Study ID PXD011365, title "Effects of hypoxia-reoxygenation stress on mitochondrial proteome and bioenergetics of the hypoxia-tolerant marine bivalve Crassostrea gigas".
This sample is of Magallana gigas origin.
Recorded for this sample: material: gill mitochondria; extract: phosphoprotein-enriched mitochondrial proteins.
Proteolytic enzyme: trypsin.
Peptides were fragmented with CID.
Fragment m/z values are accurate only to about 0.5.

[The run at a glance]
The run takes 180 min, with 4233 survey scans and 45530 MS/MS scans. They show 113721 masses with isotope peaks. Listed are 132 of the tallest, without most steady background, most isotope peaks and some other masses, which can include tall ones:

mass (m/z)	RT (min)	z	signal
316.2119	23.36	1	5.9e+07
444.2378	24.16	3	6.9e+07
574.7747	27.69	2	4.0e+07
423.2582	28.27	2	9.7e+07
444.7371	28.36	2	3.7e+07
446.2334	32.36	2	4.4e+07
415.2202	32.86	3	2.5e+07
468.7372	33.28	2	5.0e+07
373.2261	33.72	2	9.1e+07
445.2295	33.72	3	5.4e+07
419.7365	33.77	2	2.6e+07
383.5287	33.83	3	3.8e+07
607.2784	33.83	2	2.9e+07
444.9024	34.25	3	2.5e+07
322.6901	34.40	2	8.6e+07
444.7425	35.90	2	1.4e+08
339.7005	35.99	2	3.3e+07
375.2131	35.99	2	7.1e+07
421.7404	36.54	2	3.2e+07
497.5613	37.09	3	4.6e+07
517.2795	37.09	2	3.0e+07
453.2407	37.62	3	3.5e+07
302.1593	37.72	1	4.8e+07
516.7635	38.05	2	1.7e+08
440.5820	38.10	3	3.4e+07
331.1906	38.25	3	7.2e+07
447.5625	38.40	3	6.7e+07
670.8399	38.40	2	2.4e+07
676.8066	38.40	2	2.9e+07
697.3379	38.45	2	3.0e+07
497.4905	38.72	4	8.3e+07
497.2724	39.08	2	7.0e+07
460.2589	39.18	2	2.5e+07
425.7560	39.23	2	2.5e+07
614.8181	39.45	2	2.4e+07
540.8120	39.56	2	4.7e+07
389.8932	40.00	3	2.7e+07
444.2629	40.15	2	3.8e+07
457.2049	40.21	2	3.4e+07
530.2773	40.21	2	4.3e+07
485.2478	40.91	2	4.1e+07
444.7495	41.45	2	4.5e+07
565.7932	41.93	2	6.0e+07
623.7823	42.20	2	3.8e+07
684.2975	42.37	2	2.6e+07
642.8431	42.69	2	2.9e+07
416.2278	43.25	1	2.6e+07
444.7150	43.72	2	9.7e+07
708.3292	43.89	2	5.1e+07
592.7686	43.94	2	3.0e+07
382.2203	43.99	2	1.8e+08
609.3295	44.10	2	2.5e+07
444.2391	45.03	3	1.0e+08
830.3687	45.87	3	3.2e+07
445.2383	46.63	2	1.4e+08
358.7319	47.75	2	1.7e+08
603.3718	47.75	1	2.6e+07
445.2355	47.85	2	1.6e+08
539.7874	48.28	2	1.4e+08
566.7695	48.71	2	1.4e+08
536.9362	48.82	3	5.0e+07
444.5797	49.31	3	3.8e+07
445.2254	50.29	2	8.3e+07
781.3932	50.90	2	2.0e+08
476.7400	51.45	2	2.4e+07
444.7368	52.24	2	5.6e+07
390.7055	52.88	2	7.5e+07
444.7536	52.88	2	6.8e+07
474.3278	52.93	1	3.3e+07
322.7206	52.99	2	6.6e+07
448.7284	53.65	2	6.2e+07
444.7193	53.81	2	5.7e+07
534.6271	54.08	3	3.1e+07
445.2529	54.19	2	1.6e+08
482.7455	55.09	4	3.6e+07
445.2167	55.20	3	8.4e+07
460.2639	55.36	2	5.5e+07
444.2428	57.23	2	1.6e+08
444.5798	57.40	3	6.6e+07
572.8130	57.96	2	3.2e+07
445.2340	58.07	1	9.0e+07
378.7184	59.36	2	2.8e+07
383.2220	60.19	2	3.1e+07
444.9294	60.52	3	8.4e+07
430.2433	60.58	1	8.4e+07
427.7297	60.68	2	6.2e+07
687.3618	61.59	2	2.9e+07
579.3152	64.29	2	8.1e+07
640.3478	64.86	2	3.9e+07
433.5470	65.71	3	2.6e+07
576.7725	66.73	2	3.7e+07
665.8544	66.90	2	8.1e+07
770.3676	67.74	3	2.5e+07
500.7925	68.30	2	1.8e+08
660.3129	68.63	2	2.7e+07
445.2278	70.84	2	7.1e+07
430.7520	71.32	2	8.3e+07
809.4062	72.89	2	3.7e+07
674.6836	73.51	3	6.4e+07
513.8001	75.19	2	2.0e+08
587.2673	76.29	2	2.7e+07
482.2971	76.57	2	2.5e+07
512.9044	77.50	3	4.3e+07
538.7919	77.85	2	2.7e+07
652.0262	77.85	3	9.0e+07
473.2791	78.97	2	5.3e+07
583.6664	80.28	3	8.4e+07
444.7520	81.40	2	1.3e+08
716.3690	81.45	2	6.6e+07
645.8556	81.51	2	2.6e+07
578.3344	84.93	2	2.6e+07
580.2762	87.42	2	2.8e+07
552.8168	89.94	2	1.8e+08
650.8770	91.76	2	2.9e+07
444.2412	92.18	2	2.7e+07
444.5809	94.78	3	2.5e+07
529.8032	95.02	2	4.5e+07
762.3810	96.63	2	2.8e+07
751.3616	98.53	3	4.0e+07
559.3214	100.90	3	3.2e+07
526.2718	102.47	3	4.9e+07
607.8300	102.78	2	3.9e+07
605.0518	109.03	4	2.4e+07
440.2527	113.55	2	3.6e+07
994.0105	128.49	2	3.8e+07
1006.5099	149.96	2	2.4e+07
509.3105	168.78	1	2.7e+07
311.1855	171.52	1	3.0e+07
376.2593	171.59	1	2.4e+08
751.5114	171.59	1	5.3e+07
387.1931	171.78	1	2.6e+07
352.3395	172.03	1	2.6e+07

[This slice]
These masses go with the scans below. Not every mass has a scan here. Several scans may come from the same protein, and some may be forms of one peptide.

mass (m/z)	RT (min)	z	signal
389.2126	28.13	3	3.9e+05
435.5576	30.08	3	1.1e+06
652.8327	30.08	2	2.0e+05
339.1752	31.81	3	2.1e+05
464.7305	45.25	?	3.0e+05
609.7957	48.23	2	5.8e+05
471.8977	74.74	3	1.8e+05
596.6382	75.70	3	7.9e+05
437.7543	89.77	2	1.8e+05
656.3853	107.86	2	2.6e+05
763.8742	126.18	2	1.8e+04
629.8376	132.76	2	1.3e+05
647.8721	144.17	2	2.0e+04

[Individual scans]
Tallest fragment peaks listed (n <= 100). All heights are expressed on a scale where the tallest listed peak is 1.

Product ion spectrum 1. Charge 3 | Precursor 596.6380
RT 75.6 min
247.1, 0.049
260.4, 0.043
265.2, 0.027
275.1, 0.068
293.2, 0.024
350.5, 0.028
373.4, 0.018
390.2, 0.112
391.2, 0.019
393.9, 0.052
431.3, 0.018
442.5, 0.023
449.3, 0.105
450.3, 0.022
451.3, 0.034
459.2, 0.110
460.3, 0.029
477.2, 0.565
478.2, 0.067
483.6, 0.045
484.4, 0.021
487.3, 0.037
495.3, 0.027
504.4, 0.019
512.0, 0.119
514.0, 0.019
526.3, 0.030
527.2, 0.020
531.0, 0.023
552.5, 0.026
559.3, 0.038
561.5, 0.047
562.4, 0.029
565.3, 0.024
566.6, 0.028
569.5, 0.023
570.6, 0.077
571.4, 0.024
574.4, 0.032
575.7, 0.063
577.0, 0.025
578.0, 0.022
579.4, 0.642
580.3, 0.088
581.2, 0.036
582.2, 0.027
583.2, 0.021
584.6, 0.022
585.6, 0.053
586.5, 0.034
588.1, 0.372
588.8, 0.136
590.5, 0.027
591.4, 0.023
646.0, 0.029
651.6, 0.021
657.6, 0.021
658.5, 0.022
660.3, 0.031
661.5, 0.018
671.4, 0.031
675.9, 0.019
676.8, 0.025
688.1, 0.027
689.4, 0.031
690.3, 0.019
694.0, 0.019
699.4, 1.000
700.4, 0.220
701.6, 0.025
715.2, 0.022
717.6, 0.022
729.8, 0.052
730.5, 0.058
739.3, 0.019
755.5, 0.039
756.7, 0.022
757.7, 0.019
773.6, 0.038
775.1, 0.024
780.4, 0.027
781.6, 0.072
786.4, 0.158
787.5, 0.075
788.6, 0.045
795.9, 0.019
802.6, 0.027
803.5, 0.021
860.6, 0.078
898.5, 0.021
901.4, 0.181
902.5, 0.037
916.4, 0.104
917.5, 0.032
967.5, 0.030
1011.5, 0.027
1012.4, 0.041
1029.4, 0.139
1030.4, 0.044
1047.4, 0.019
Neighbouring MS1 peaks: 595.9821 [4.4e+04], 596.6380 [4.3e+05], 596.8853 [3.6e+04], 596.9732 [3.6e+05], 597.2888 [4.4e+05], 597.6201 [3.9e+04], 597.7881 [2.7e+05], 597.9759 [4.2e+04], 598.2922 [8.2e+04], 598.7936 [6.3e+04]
Peptide candidates: unidentified

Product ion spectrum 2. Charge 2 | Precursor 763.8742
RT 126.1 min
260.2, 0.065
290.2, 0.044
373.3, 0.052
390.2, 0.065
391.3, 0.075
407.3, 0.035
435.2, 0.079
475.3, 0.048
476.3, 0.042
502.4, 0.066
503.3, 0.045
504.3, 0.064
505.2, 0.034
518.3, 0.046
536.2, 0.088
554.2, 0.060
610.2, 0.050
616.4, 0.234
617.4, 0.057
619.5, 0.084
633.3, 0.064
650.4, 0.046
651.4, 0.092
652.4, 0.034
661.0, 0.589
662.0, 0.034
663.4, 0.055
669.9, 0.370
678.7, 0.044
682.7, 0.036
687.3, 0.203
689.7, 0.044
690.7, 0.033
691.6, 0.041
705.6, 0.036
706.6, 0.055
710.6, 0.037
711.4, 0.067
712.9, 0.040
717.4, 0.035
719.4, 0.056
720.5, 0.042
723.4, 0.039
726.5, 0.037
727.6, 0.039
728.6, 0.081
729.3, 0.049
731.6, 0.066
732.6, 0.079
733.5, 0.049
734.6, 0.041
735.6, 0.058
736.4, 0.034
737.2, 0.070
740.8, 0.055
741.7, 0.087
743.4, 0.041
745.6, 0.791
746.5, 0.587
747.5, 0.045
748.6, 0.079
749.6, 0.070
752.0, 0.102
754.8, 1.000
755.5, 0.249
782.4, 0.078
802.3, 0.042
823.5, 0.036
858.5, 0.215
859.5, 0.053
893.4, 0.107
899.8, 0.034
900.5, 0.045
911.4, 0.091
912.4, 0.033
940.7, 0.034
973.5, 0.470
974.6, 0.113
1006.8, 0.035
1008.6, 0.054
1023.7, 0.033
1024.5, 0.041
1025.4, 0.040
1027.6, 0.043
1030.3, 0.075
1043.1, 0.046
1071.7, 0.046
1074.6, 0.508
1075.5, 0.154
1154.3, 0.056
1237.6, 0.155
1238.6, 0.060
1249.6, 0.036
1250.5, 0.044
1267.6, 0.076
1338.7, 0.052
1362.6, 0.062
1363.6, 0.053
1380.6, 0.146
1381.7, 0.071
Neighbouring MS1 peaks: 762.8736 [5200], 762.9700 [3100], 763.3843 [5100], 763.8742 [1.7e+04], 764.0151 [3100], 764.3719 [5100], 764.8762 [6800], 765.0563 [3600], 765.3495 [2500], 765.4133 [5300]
Peptide candidates:
  GMTYTDLENELLK | high, 99%
Source protein: Tyrosine-protein kinase (CGI_10020403, K1QPA0, Magallana gigas)
Peaks accounted for: y2 (260.2), b3 (290.2), y3 (373.3), b4-H2O (435.2), y4 (502.4), b5-H2O (536.2), b5 (554.2), y5 (616.4), y5 M+1 (617.4), y10^2 (619.5), b6-H2O (651.4), b6-H2O M+1 (652.4), y11-H2O^2 (661.0), y11^2 (669.9), y6 (745.6), p-H2O^2 (754.8), b7 (782.4), y7 (858.5), y7 M+1 (859.5), b8-H2O (893.4), b8 (911.4), b8 M+1 (912.4), y8 (973.5), y8 M+1 (974.6), y9 (1074.6), y9 M+1 (1075.5), y10 (1237.6), y10 M+1 (1238.6), b11-H2O (1249.6), b11-NH3 (1250.5), b11 (1267.6), y11 (1338.7), b12-H2O (1362.6), b12 (1380.6), b12 M+1 (1381.7)

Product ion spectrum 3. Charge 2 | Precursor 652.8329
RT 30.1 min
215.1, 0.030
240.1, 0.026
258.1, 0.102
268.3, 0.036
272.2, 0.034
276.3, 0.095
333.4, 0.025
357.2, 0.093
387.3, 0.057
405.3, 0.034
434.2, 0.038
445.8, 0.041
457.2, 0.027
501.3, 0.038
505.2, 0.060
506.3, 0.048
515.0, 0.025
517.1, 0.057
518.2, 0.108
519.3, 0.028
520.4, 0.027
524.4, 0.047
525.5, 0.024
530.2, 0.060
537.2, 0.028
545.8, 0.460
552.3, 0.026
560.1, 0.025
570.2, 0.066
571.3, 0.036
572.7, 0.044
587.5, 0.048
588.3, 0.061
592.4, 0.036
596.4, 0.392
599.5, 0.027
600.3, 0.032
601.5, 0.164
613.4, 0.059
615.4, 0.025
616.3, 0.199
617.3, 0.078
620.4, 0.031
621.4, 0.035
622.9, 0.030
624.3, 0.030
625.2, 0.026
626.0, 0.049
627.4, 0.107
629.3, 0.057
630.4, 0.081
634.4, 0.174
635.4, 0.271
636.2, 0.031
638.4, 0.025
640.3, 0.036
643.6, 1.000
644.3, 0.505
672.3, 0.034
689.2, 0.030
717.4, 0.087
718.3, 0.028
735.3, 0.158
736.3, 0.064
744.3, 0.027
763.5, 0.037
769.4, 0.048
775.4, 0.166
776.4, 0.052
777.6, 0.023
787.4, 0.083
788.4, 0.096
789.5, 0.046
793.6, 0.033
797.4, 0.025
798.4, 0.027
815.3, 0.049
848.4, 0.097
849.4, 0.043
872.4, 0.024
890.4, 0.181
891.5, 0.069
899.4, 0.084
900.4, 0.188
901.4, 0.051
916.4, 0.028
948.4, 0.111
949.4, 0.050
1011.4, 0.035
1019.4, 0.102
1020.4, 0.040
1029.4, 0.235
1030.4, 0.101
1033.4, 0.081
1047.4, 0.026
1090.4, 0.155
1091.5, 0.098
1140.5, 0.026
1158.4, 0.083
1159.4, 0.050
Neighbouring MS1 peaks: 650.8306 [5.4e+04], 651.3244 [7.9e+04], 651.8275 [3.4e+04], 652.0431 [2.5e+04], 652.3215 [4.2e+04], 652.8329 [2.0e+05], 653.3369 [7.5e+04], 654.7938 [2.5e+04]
Peptide candidates:
  LTAEDKELEEK | high, 99%
Source protein: Uncharacterized protein (CGI_10017178, K1QFW9, Magallana gigas)
Peaks accounted for: b2 (215.1), a3 (258.1), y2 (276.3), y4 (518.2), y4 M+1 (519.3), b5 (530.2), y9^2 (545.8), y10^2 (596.4), y5-H2O (629.3), b6-H2O (640.3), p-H2O^2 (643.6), b7-H2O (769.4), y6 (775.4), y6 M+1 (776.4), b7 (787.4), y7 (890.4), y7 M+1 (891.5), b8 (900.4), b8 M+1 (901.4), b9-H2O (1011.4), y8 (1019.4), y8 M+1 (1020.4), b9 (1029.4), b9 M+1 (1030.4), y9 (1090.4), y9 M+1 (1091.5), b10-H2O (1140.5), b10 (1158.4), b10 M+1 (1159.4)

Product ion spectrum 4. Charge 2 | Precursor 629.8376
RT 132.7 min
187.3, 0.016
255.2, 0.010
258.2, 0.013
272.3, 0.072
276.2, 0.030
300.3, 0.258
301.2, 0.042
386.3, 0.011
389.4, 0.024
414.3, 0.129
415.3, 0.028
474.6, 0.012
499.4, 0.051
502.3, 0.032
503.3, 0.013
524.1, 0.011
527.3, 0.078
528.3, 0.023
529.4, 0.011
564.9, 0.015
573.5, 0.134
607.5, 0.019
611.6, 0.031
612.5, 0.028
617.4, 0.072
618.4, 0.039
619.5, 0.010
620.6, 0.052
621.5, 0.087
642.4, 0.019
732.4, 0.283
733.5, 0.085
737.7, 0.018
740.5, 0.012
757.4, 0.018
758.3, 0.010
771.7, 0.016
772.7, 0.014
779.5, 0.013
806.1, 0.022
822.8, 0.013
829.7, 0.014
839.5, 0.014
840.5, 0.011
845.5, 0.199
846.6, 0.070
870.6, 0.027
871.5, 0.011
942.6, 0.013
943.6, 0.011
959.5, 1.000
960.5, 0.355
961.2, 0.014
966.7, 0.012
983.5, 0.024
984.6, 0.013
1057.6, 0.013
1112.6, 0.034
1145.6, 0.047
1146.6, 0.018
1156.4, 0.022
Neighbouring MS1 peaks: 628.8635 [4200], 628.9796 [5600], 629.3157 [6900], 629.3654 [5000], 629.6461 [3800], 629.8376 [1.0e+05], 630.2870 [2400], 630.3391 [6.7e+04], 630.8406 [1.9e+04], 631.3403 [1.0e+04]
Peptide candidates:
  IWNIDDLIEK | high, 99%
Source protein: Uncharacterized protein (A0A8W8JEM4, Magallana gigas)
Peaks accounted for: a2 (272.3), y2 (276.2), b2 (300.3), y3 (389.4), b3 (414.3), b3 M+1 (415.3), a4 (499.4), y4 (502.3), y4 M+1 (503.3), b4 (527.3), b4 M+1 (528.3), y9^2 (573.5), y5 (617.4), y5 M+1 (618.4), b5 (642.4), y6 (732.4), y6 M+1 (733.5), b6 (757.4), b6 M+1 (758.3), y7 (845.5), y7 M+1 (846.6), b7 (870.6), b7 M+1 (871.5), y8 (959.5), y8 M+1 (960.5), b8 (983.5), b8 M+1 (984.6), b9 (1112.6), y9 (1145.6), y9 M+1 (1146.6)

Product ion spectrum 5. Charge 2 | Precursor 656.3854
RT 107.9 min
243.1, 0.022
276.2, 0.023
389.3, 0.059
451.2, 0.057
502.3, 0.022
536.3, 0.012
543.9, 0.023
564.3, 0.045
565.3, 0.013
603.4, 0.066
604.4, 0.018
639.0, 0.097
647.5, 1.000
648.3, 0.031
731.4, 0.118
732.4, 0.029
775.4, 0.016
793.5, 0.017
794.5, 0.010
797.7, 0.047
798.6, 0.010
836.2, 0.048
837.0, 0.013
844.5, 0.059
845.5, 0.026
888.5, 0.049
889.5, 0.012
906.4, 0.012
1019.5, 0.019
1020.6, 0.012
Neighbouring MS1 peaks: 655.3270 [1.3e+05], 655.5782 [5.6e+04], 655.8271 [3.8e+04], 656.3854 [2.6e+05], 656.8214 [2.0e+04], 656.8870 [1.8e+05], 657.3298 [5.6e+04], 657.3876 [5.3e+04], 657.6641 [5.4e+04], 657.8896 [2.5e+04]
Peptide candidates:
  QPLEIQTLLTR | high, 99%
Source protein: Caspase family p20 domain-containing protein (A0A8W8KUK1, Magallana gigas)
Peaks accounted for: y2 (276.2), y3 (389.3), b4-NH3 (451.2), y4 (502.3), y9^2 (543.9), b5-NH3 (564.3), b5-NH3 M+1 (565.3), y5 (603.4), y5 M+1 (604.4), p-H2O^2 (647.5), y6 (731.4), y6 M+1 (732.4), y7 (844.5), y7 M+1 (845.5), b9-NH3 (1019.5), b9-NH3 M+1 (1020.6)

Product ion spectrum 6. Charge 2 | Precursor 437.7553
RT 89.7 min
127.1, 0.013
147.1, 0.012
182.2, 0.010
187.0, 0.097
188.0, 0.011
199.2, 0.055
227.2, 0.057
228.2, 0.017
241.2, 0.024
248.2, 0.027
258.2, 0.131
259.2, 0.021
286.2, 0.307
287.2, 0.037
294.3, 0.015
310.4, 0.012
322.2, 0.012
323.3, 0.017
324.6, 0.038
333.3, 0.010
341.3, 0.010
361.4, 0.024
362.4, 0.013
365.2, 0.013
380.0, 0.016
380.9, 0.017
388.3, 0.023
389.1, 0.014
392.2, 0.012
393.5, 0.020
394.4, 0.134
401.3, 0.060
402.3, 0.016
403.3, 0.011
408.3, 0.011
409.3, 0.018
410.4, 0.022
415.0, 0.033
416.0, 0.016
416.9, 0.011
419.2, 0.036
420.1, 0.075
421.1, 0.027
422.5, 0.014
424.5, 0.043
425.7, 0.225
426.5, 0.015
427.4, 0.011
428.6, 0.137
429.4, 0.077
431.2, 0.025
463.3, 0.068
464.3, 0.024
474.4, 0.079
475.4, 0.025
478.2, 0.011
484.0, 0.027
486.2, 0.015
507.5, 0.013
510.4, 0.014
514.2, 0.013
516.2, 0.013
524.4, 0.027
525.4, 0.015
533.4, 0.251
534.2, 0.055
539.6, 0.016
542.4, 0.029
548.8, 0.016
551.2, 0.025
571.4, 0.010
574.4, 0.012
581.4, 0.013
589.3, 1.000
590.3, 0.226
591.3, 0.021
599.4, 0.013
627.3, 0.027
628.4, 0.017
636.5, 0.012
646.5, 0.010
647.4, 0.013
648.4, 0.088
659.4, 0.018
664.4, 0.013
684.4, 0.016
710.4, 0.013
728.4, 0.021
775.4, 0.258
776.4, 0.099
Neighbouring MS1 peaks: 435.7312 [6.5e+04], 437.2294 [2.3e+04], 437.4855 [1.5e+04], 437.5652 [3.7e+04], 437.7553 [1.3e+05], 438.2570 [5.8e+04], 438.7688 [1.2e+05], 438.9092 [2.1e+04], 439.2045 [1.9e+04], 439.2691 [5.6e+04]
Peptide candidates:
  VWDILTK | fairly high, 95%
  VWSILEK | very low, 5%
Source protein: Mono(ADP-ribosyl)transferase (A0A8W8I550, Magallana gigas)
Peaks accounted for (top candidate): y2 (248.2), a2 (258.2), b2 (286.2), y3 (361.4), y6^2 (388.3), b3 (401.3), b3 M+1 (402.3), p-H2O^2 (428.6), y4 (474.4), y4 M+1 (475.4), y5 (589.3), y5 M+1 (590.3), b5 (627.3), b6 (728.4), y6 (775.4), y6 M+1 (776.4)

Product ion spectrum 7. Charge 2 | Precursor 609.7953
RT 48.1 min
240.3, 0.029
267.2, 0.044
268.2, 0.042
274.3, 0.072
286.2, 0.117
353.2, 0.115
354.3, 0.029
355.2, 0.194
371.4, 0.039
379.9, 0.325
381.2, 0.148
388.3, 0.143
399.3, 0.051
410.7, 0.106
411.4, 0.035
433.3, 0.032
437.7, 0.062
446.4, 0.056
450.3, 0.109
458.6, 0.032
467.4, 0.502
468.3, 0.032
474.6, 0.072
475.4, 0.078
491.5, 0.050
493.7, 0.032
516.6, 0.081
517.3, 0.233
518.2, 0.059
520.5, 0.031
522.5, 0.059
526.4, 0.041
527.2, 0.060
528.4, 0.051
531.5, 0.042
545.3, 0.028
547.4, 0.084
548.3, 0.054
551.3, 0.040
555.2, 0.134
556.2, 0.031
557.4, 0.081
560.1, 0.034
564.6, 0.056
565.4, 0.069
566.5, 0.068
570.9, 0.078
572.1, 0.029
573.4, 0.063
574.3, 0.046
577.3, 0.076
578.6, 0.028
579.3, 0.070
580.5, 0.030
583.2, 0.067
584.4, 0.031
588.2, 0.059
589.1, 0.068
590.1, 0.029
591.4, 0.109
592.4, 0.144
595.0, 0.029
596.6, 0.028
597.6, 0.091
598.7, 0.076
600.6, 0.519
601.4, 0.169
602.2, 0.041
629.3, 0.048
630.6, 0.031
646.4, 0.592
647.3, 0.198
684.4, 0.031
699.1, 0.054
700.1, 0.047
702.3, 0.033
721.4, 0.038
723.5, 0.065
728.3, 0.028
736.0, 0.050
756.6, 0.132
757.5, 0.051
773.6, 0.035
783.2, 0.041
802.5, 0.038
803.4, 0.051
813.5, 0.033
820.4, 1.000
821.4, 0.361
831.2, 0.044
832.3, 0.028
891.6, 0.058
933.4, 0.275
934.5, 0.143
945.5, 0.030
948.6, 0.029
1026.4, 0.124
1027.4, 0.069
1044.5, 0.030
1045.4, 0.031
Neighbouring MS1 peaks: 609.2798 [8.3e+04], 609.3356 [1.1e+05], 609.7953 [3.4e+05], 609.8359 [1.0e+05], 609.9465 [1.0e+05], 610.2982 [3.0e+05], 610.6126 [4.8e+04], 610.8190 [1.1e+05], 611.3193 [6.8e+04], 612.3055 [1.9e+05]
Peptide candidates:
  EGVLC(+71.04)EENVR | fairly high, 90%
Source protein: Uncharacterized protein (CGI_10017178, K1QFW9, Magallana gigas)
Peaks accounted for: y2 (274.3), b3 (286.2), b4-H2O (381.2), y3 (388.3), b4 (399.3), y6^2 (410.7), y7^2 (467.4), y4 (517.3), y4 M+1 (518.2), b5-H2O (555.2), b5-H2O M+1 (556.2), b5 (573.4), p-H2O^2 (600.6), y5-NH3 (629.3), y5 (646.4), y5 M+1 (647.3), b6-H2O (684.4), b6 (702.3), y6-H2O (802.5), y6 (820.4), y6 M+1 (821.4), y7 (933.4), y7 M+1 (934.5), b8 (945.5), b9-H2O (1026.4), b9 (1044.5)

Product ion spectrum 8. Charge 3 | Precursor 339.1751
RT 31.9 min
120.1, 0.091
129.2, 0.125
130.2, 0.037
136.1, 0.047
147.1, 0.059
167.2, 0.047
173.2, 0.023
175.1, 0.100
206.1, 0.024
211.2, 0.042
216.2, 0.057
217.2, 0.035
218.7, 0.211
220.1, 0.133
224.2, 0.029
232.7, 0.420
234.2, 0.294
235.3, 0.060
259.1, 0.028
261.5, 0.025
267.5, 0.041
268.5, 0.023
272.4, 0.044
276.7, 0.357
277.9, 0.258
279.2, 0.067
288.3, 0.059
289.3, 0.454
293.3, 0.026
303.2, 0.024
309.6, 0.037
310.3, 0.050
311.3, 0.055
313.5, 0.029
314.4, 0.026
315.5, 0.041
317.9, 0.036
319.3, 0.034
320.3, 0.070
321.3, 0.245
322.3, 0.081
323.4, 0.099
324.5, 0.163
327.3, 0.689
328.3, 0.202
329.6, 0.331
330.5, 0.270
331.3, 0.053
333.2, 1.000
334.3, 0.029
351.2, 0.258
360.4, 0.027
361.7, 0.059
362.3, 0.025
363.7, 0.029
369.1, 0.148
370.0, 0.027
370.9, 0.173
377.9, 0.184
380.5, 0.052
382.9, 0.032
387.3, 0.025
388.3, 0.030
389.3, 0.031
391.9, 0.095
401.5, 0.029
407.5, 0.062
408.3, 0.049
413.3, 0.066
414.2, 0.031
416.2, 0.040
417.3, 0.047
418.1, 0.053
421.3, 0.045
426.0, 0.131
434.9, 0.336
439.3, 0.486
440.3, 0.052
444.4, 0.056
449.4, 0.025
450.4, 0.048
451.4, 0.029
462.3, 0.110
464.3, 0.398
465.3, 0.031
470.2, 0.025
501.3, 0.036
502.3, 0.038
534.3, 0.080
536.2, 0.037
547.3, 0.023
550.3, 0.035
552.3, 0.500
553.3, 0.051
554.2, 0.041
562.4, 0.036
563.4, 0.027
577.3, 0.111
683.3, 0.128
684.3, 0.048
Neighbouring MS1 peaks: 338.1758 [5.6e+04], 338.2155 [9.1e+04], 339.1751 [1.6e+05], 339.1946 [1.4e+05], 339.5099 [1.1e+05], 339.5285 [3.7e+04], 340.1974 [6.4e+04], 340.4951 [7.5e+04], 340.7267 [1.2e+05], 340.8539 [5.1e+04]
Peptide candidates:
  FKYDEVSK | high, 99%
Source protein: Mono(ADP-ribosyl)transferase (A0A8W8I550, Magallana gigas)
Peaks accounted for: Imm-F (120.1), y1-H2O (129.2), Imm-Y (136.1), y1 (147.1), b3^2 (220.1), y2 (234.2), y5^2 (289.3), y3 (333.2), y6^2 (370.9), b6^2 (391.9), y7^2 (434.9), b3 (439.3), b3 M+1 (440.3), y4 (462.3), y5 (577.3), b5 (683.3), b5 M+1 (684.3)

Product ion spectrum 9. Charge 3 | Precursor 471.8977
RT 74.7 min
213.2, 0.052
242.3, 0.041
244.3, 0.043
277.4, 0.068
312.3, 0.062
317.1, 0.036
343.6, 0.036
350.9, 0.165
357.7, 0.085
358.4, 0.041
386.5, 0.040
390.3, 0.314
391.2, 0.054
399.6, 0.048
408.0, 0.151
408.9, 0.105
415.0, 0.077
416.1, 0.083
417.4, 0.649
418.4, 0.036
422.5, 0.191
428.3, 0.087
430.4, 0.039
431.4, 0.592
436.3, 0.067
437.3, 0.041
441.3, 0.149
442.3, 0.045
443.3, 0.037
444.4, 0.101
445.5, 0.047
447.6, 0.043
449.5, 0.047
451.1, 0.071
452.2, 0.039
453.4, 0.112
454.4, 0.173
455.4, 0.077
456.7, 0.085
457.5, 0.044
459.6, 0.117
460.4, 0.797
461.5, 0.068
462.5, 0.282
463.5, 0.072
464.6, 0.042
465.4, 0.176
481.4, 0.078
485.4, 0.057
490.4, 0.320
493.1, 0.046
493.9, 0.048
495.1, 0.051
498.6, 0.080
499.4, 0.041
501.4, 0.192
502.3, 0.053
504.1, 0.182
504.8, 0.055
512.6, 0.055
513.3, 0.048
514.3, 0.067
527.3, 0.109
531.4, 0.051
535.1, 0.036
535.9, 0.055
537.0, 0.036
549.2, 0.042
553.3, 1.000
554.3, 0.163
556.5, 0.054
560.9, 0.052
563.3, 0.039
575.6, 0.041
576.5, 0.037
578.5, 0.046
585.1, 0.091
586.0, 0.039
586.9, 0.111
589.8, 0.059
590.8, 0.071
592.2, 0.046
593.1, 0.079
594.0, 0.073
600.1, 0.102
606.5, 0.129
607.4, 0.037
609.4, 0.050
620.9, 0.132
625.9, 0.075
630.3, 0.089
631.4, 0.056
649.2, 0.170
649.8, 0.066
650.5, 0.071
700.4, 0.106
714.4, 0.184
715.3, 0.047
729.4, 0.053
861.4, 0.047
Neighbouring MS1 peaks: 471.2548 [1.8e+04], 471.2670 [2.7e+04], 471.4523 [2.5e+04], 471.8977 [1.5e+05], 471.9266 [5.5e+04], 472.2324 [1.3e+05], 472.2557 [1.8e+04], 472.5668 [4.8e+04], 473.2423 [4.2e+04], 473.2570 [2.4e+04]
Peptide candidates:
  KLWGDNFYNEK | high, 99%
Source protein: Uncharacterized protein (CGI_10017178, K1QFW9, Magallana gigas)
Peaks accounted for: b2 (242.3), y5^2 (350.9), b6^2 (357.7), y3 (390.3), y3 M+1 (391.2), y6^2 (408.0), b7-H2O^2 (422.5), b3 (428.3), b7^2 (431.4), y7^2 (465.4), y4 (553.3), y4 M+1 (554.3), y9^2 (586.9), y5 (700.4), b6 (714.4), b6 M+1 (715.3), b7 (861.4)

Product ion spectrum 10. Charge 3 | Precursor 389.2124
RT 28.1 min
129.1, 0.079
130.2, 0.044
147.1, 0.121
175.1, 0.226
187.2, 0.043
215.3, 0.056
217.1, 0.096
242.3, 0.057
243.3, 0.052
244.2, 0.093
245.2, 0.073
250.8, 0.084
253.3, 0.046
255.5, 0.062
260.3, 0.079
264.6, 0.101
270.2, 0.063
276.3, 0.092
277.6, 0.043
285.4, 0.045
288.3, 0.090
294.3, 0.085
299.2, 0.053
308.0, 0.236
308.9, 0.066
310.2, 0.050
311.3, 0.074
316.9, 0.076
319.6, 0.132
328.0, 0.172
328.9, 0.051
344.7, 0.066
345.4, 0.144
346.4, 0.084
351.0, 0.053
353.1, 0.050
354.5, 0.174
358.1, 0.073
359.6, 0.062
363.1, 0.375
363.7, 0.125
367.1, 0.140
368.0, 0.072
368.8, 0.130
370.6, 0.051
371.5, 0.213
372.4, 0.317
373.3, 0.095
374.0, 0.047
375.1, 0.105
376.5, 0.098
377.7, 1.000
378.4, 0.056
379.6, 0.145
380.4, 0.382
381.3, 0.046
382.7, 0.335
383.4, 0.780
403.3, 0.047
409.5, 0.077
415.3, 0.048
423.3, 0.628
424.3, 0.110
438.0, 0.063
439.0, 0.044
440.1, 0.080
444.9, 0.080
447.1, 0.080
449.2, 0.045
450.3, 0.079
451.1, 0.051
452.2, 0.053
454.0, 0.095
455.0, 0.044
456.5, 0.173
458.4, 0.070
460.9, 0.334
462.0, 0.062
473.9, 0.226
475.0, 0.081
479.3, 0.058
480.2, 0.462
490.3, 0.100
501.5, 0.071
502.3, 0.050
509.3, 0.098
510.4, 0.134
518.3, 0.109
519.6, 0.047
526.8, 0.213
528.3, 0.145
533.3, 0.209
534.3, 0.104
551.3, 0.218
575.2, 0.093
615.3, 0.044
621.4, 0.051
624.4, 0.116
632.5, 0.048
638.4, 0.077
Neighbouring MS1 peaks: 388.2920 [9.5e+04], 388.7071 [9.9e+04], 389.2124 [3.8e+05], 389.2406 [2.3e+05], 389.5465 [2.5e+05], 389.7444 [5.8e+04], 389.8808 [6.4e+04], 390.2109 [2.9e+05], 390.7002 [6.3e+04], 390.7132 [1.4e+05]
Peptide candidates:
  IREESQYLK | high, 99%
Source protein: Uncharacterized protein (A0A8W8JGS9, Magallana gigas)
Peaks accounted for: y1 (147.1), b4^2 (264.6), b2 (270.2), y4^2 (276.3), y5^2 (319.6), b6-H2O^2 (363.1), b6^2 (372.4), p-H2O^3 (383.4), y3 (423.3), y3 M+1 (424.3), b7^2 (454.0), b8^2 (510.4), y8^2 (526.8), b4 (528.3), y4 (551.3), b5 (615.3), y5 (638.4)

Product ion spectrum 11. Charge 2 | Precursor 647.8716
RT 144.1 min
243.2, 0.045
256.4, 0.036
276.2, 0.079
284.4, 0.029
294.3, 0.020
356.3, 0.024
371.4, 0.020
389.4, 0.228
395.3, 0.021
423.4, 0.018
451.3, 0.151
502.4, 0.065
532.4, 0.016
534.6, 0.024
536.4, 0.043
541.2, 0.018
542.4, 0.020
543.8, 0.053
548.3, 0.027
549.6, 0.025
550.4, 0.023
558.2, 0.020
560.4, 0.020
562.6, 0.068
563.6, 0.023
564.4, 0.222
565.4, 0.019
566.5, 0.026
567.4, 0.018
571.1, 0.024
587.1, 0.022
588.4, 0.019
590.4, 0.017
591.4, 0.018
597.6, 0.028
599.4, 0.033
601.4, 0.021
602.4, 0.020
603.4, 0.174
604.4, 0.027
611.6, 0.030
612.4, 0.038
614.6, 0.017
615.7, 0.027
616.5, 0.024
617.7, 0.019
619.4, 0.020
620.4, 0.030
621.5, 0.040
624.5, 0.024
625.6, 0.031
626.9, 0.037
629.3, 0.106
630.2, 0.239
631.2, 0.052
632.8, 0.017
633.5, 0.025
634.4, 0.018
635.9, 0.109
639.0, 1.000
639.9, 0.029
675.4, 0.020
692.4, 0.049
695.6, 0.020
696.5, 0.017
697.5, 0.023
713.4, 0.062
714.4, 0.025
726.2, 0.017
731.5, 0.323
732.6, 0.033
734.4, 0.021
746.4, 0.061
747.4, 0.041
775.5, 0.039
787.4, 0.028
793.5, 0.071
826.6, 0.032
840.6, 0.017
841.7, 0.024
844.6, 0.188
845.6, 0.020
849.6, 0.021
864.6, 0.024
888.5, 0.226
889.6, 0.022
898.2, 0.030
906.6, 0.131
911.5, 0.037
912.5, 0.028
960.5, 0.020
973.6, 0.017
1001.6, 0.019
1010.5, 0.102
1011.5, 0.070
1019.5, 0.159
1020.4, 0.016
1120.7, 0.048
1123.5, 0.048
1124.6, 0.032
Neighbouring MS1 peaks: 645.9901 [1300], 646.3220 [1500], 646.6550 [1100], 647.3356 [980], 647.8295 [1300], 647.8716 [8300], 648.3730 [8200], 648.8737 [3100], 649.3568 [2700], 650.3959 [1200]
Relative to scan 5, this peptide measures about 17.03 Da lighter. Recurring here: scan 5's y2, y3, y4, y5, y6 and y7.
Peptide candidates:
  (-17.03)-QPLEIQTLLTR | high, 99%
Source protein: Caspase family p20 domain-containing protein (A0A8W8KUK1, Magallana gigas)
Peaks accounted for: y2 (276.2), y3 (389.4), b4 (451.3), y4 (502.4), a5 (536.4), b5 (564.4), b5 M+1 (565.4), y5 (603.4), y5 M+1 (604.4), p-H2O^2 (639.0), b6 (692.4), y6 (731.5), y6 M+1 (732.6), b7-H2O (775.5), b7 (793.5), y7-H2O (826.6), y7 (844.6), y7 M+1 (845.6), b8-H2O (888.5), b8 (906.6), b9 (1019.5), b9 M+1 (1020.4), b10 (1120.7)

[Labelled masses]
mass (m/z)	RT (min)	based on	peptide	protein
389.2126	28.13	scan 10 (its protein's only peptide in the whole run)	IREESQYLK	Uncharacterized protein (A0A8W8JGS9) (rests on one peptide)
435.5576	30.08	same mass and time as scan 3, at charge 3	LTAEDKELEEK	Uncharacterized protein (K1QFW9)
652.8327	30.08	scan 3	LTAEDKELEEK	Uncharacterized protein (K1QFW9)
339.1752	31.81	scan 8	FKYDEVSK	Mono(ADP-ribosyl)transferase (A0A8W8I550)
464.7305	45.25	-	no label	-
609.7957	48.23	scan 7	EGVLC(+71.04)EENVR	Uncharacterized protein (K1QFW9)
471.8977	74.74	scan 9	KLWGDNFYNEK	Uncharacterized protein (K1QFW9)
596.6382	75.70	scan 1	no label	-
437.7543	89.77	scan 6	VWDILTK	Mono(ADP-ribosyl)transferase (A0A8W8I550)
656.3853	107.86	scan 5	QPLEIQTLLTR	Caspase family p20 domain-containing protein (A0A8W8KUK1)
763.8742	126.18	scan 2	GMTYTDLENELLK	Tyrosine-protein kinase (K1QPA0)
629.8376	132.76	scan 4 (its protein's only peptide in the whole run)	IWNIDDLIEK	Uncharacterized protein (A0A8W8JEM4) (rests on one peptide)
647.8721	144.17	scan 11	(-17.03)-QPLEIQTLLTR	Caspase family p20 domain-containing protein (A0A8W8KUK1)

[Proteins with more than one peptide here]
- Scans 3, 7 and 9: 3 peptides of Uncharacterized protein (CGI_10017178, K1QFW9, Magallana gigas). These scans cover residues 257-267, 316-326 and 682-691 of its 851 residues.
- Scans 6 and 8: 2 peptides of Mono(ADP-ribosyl)transferase (A0A8W8I550, Magallana gigas). These scans cover residues 33-39 and 105-112 of its 850 residues.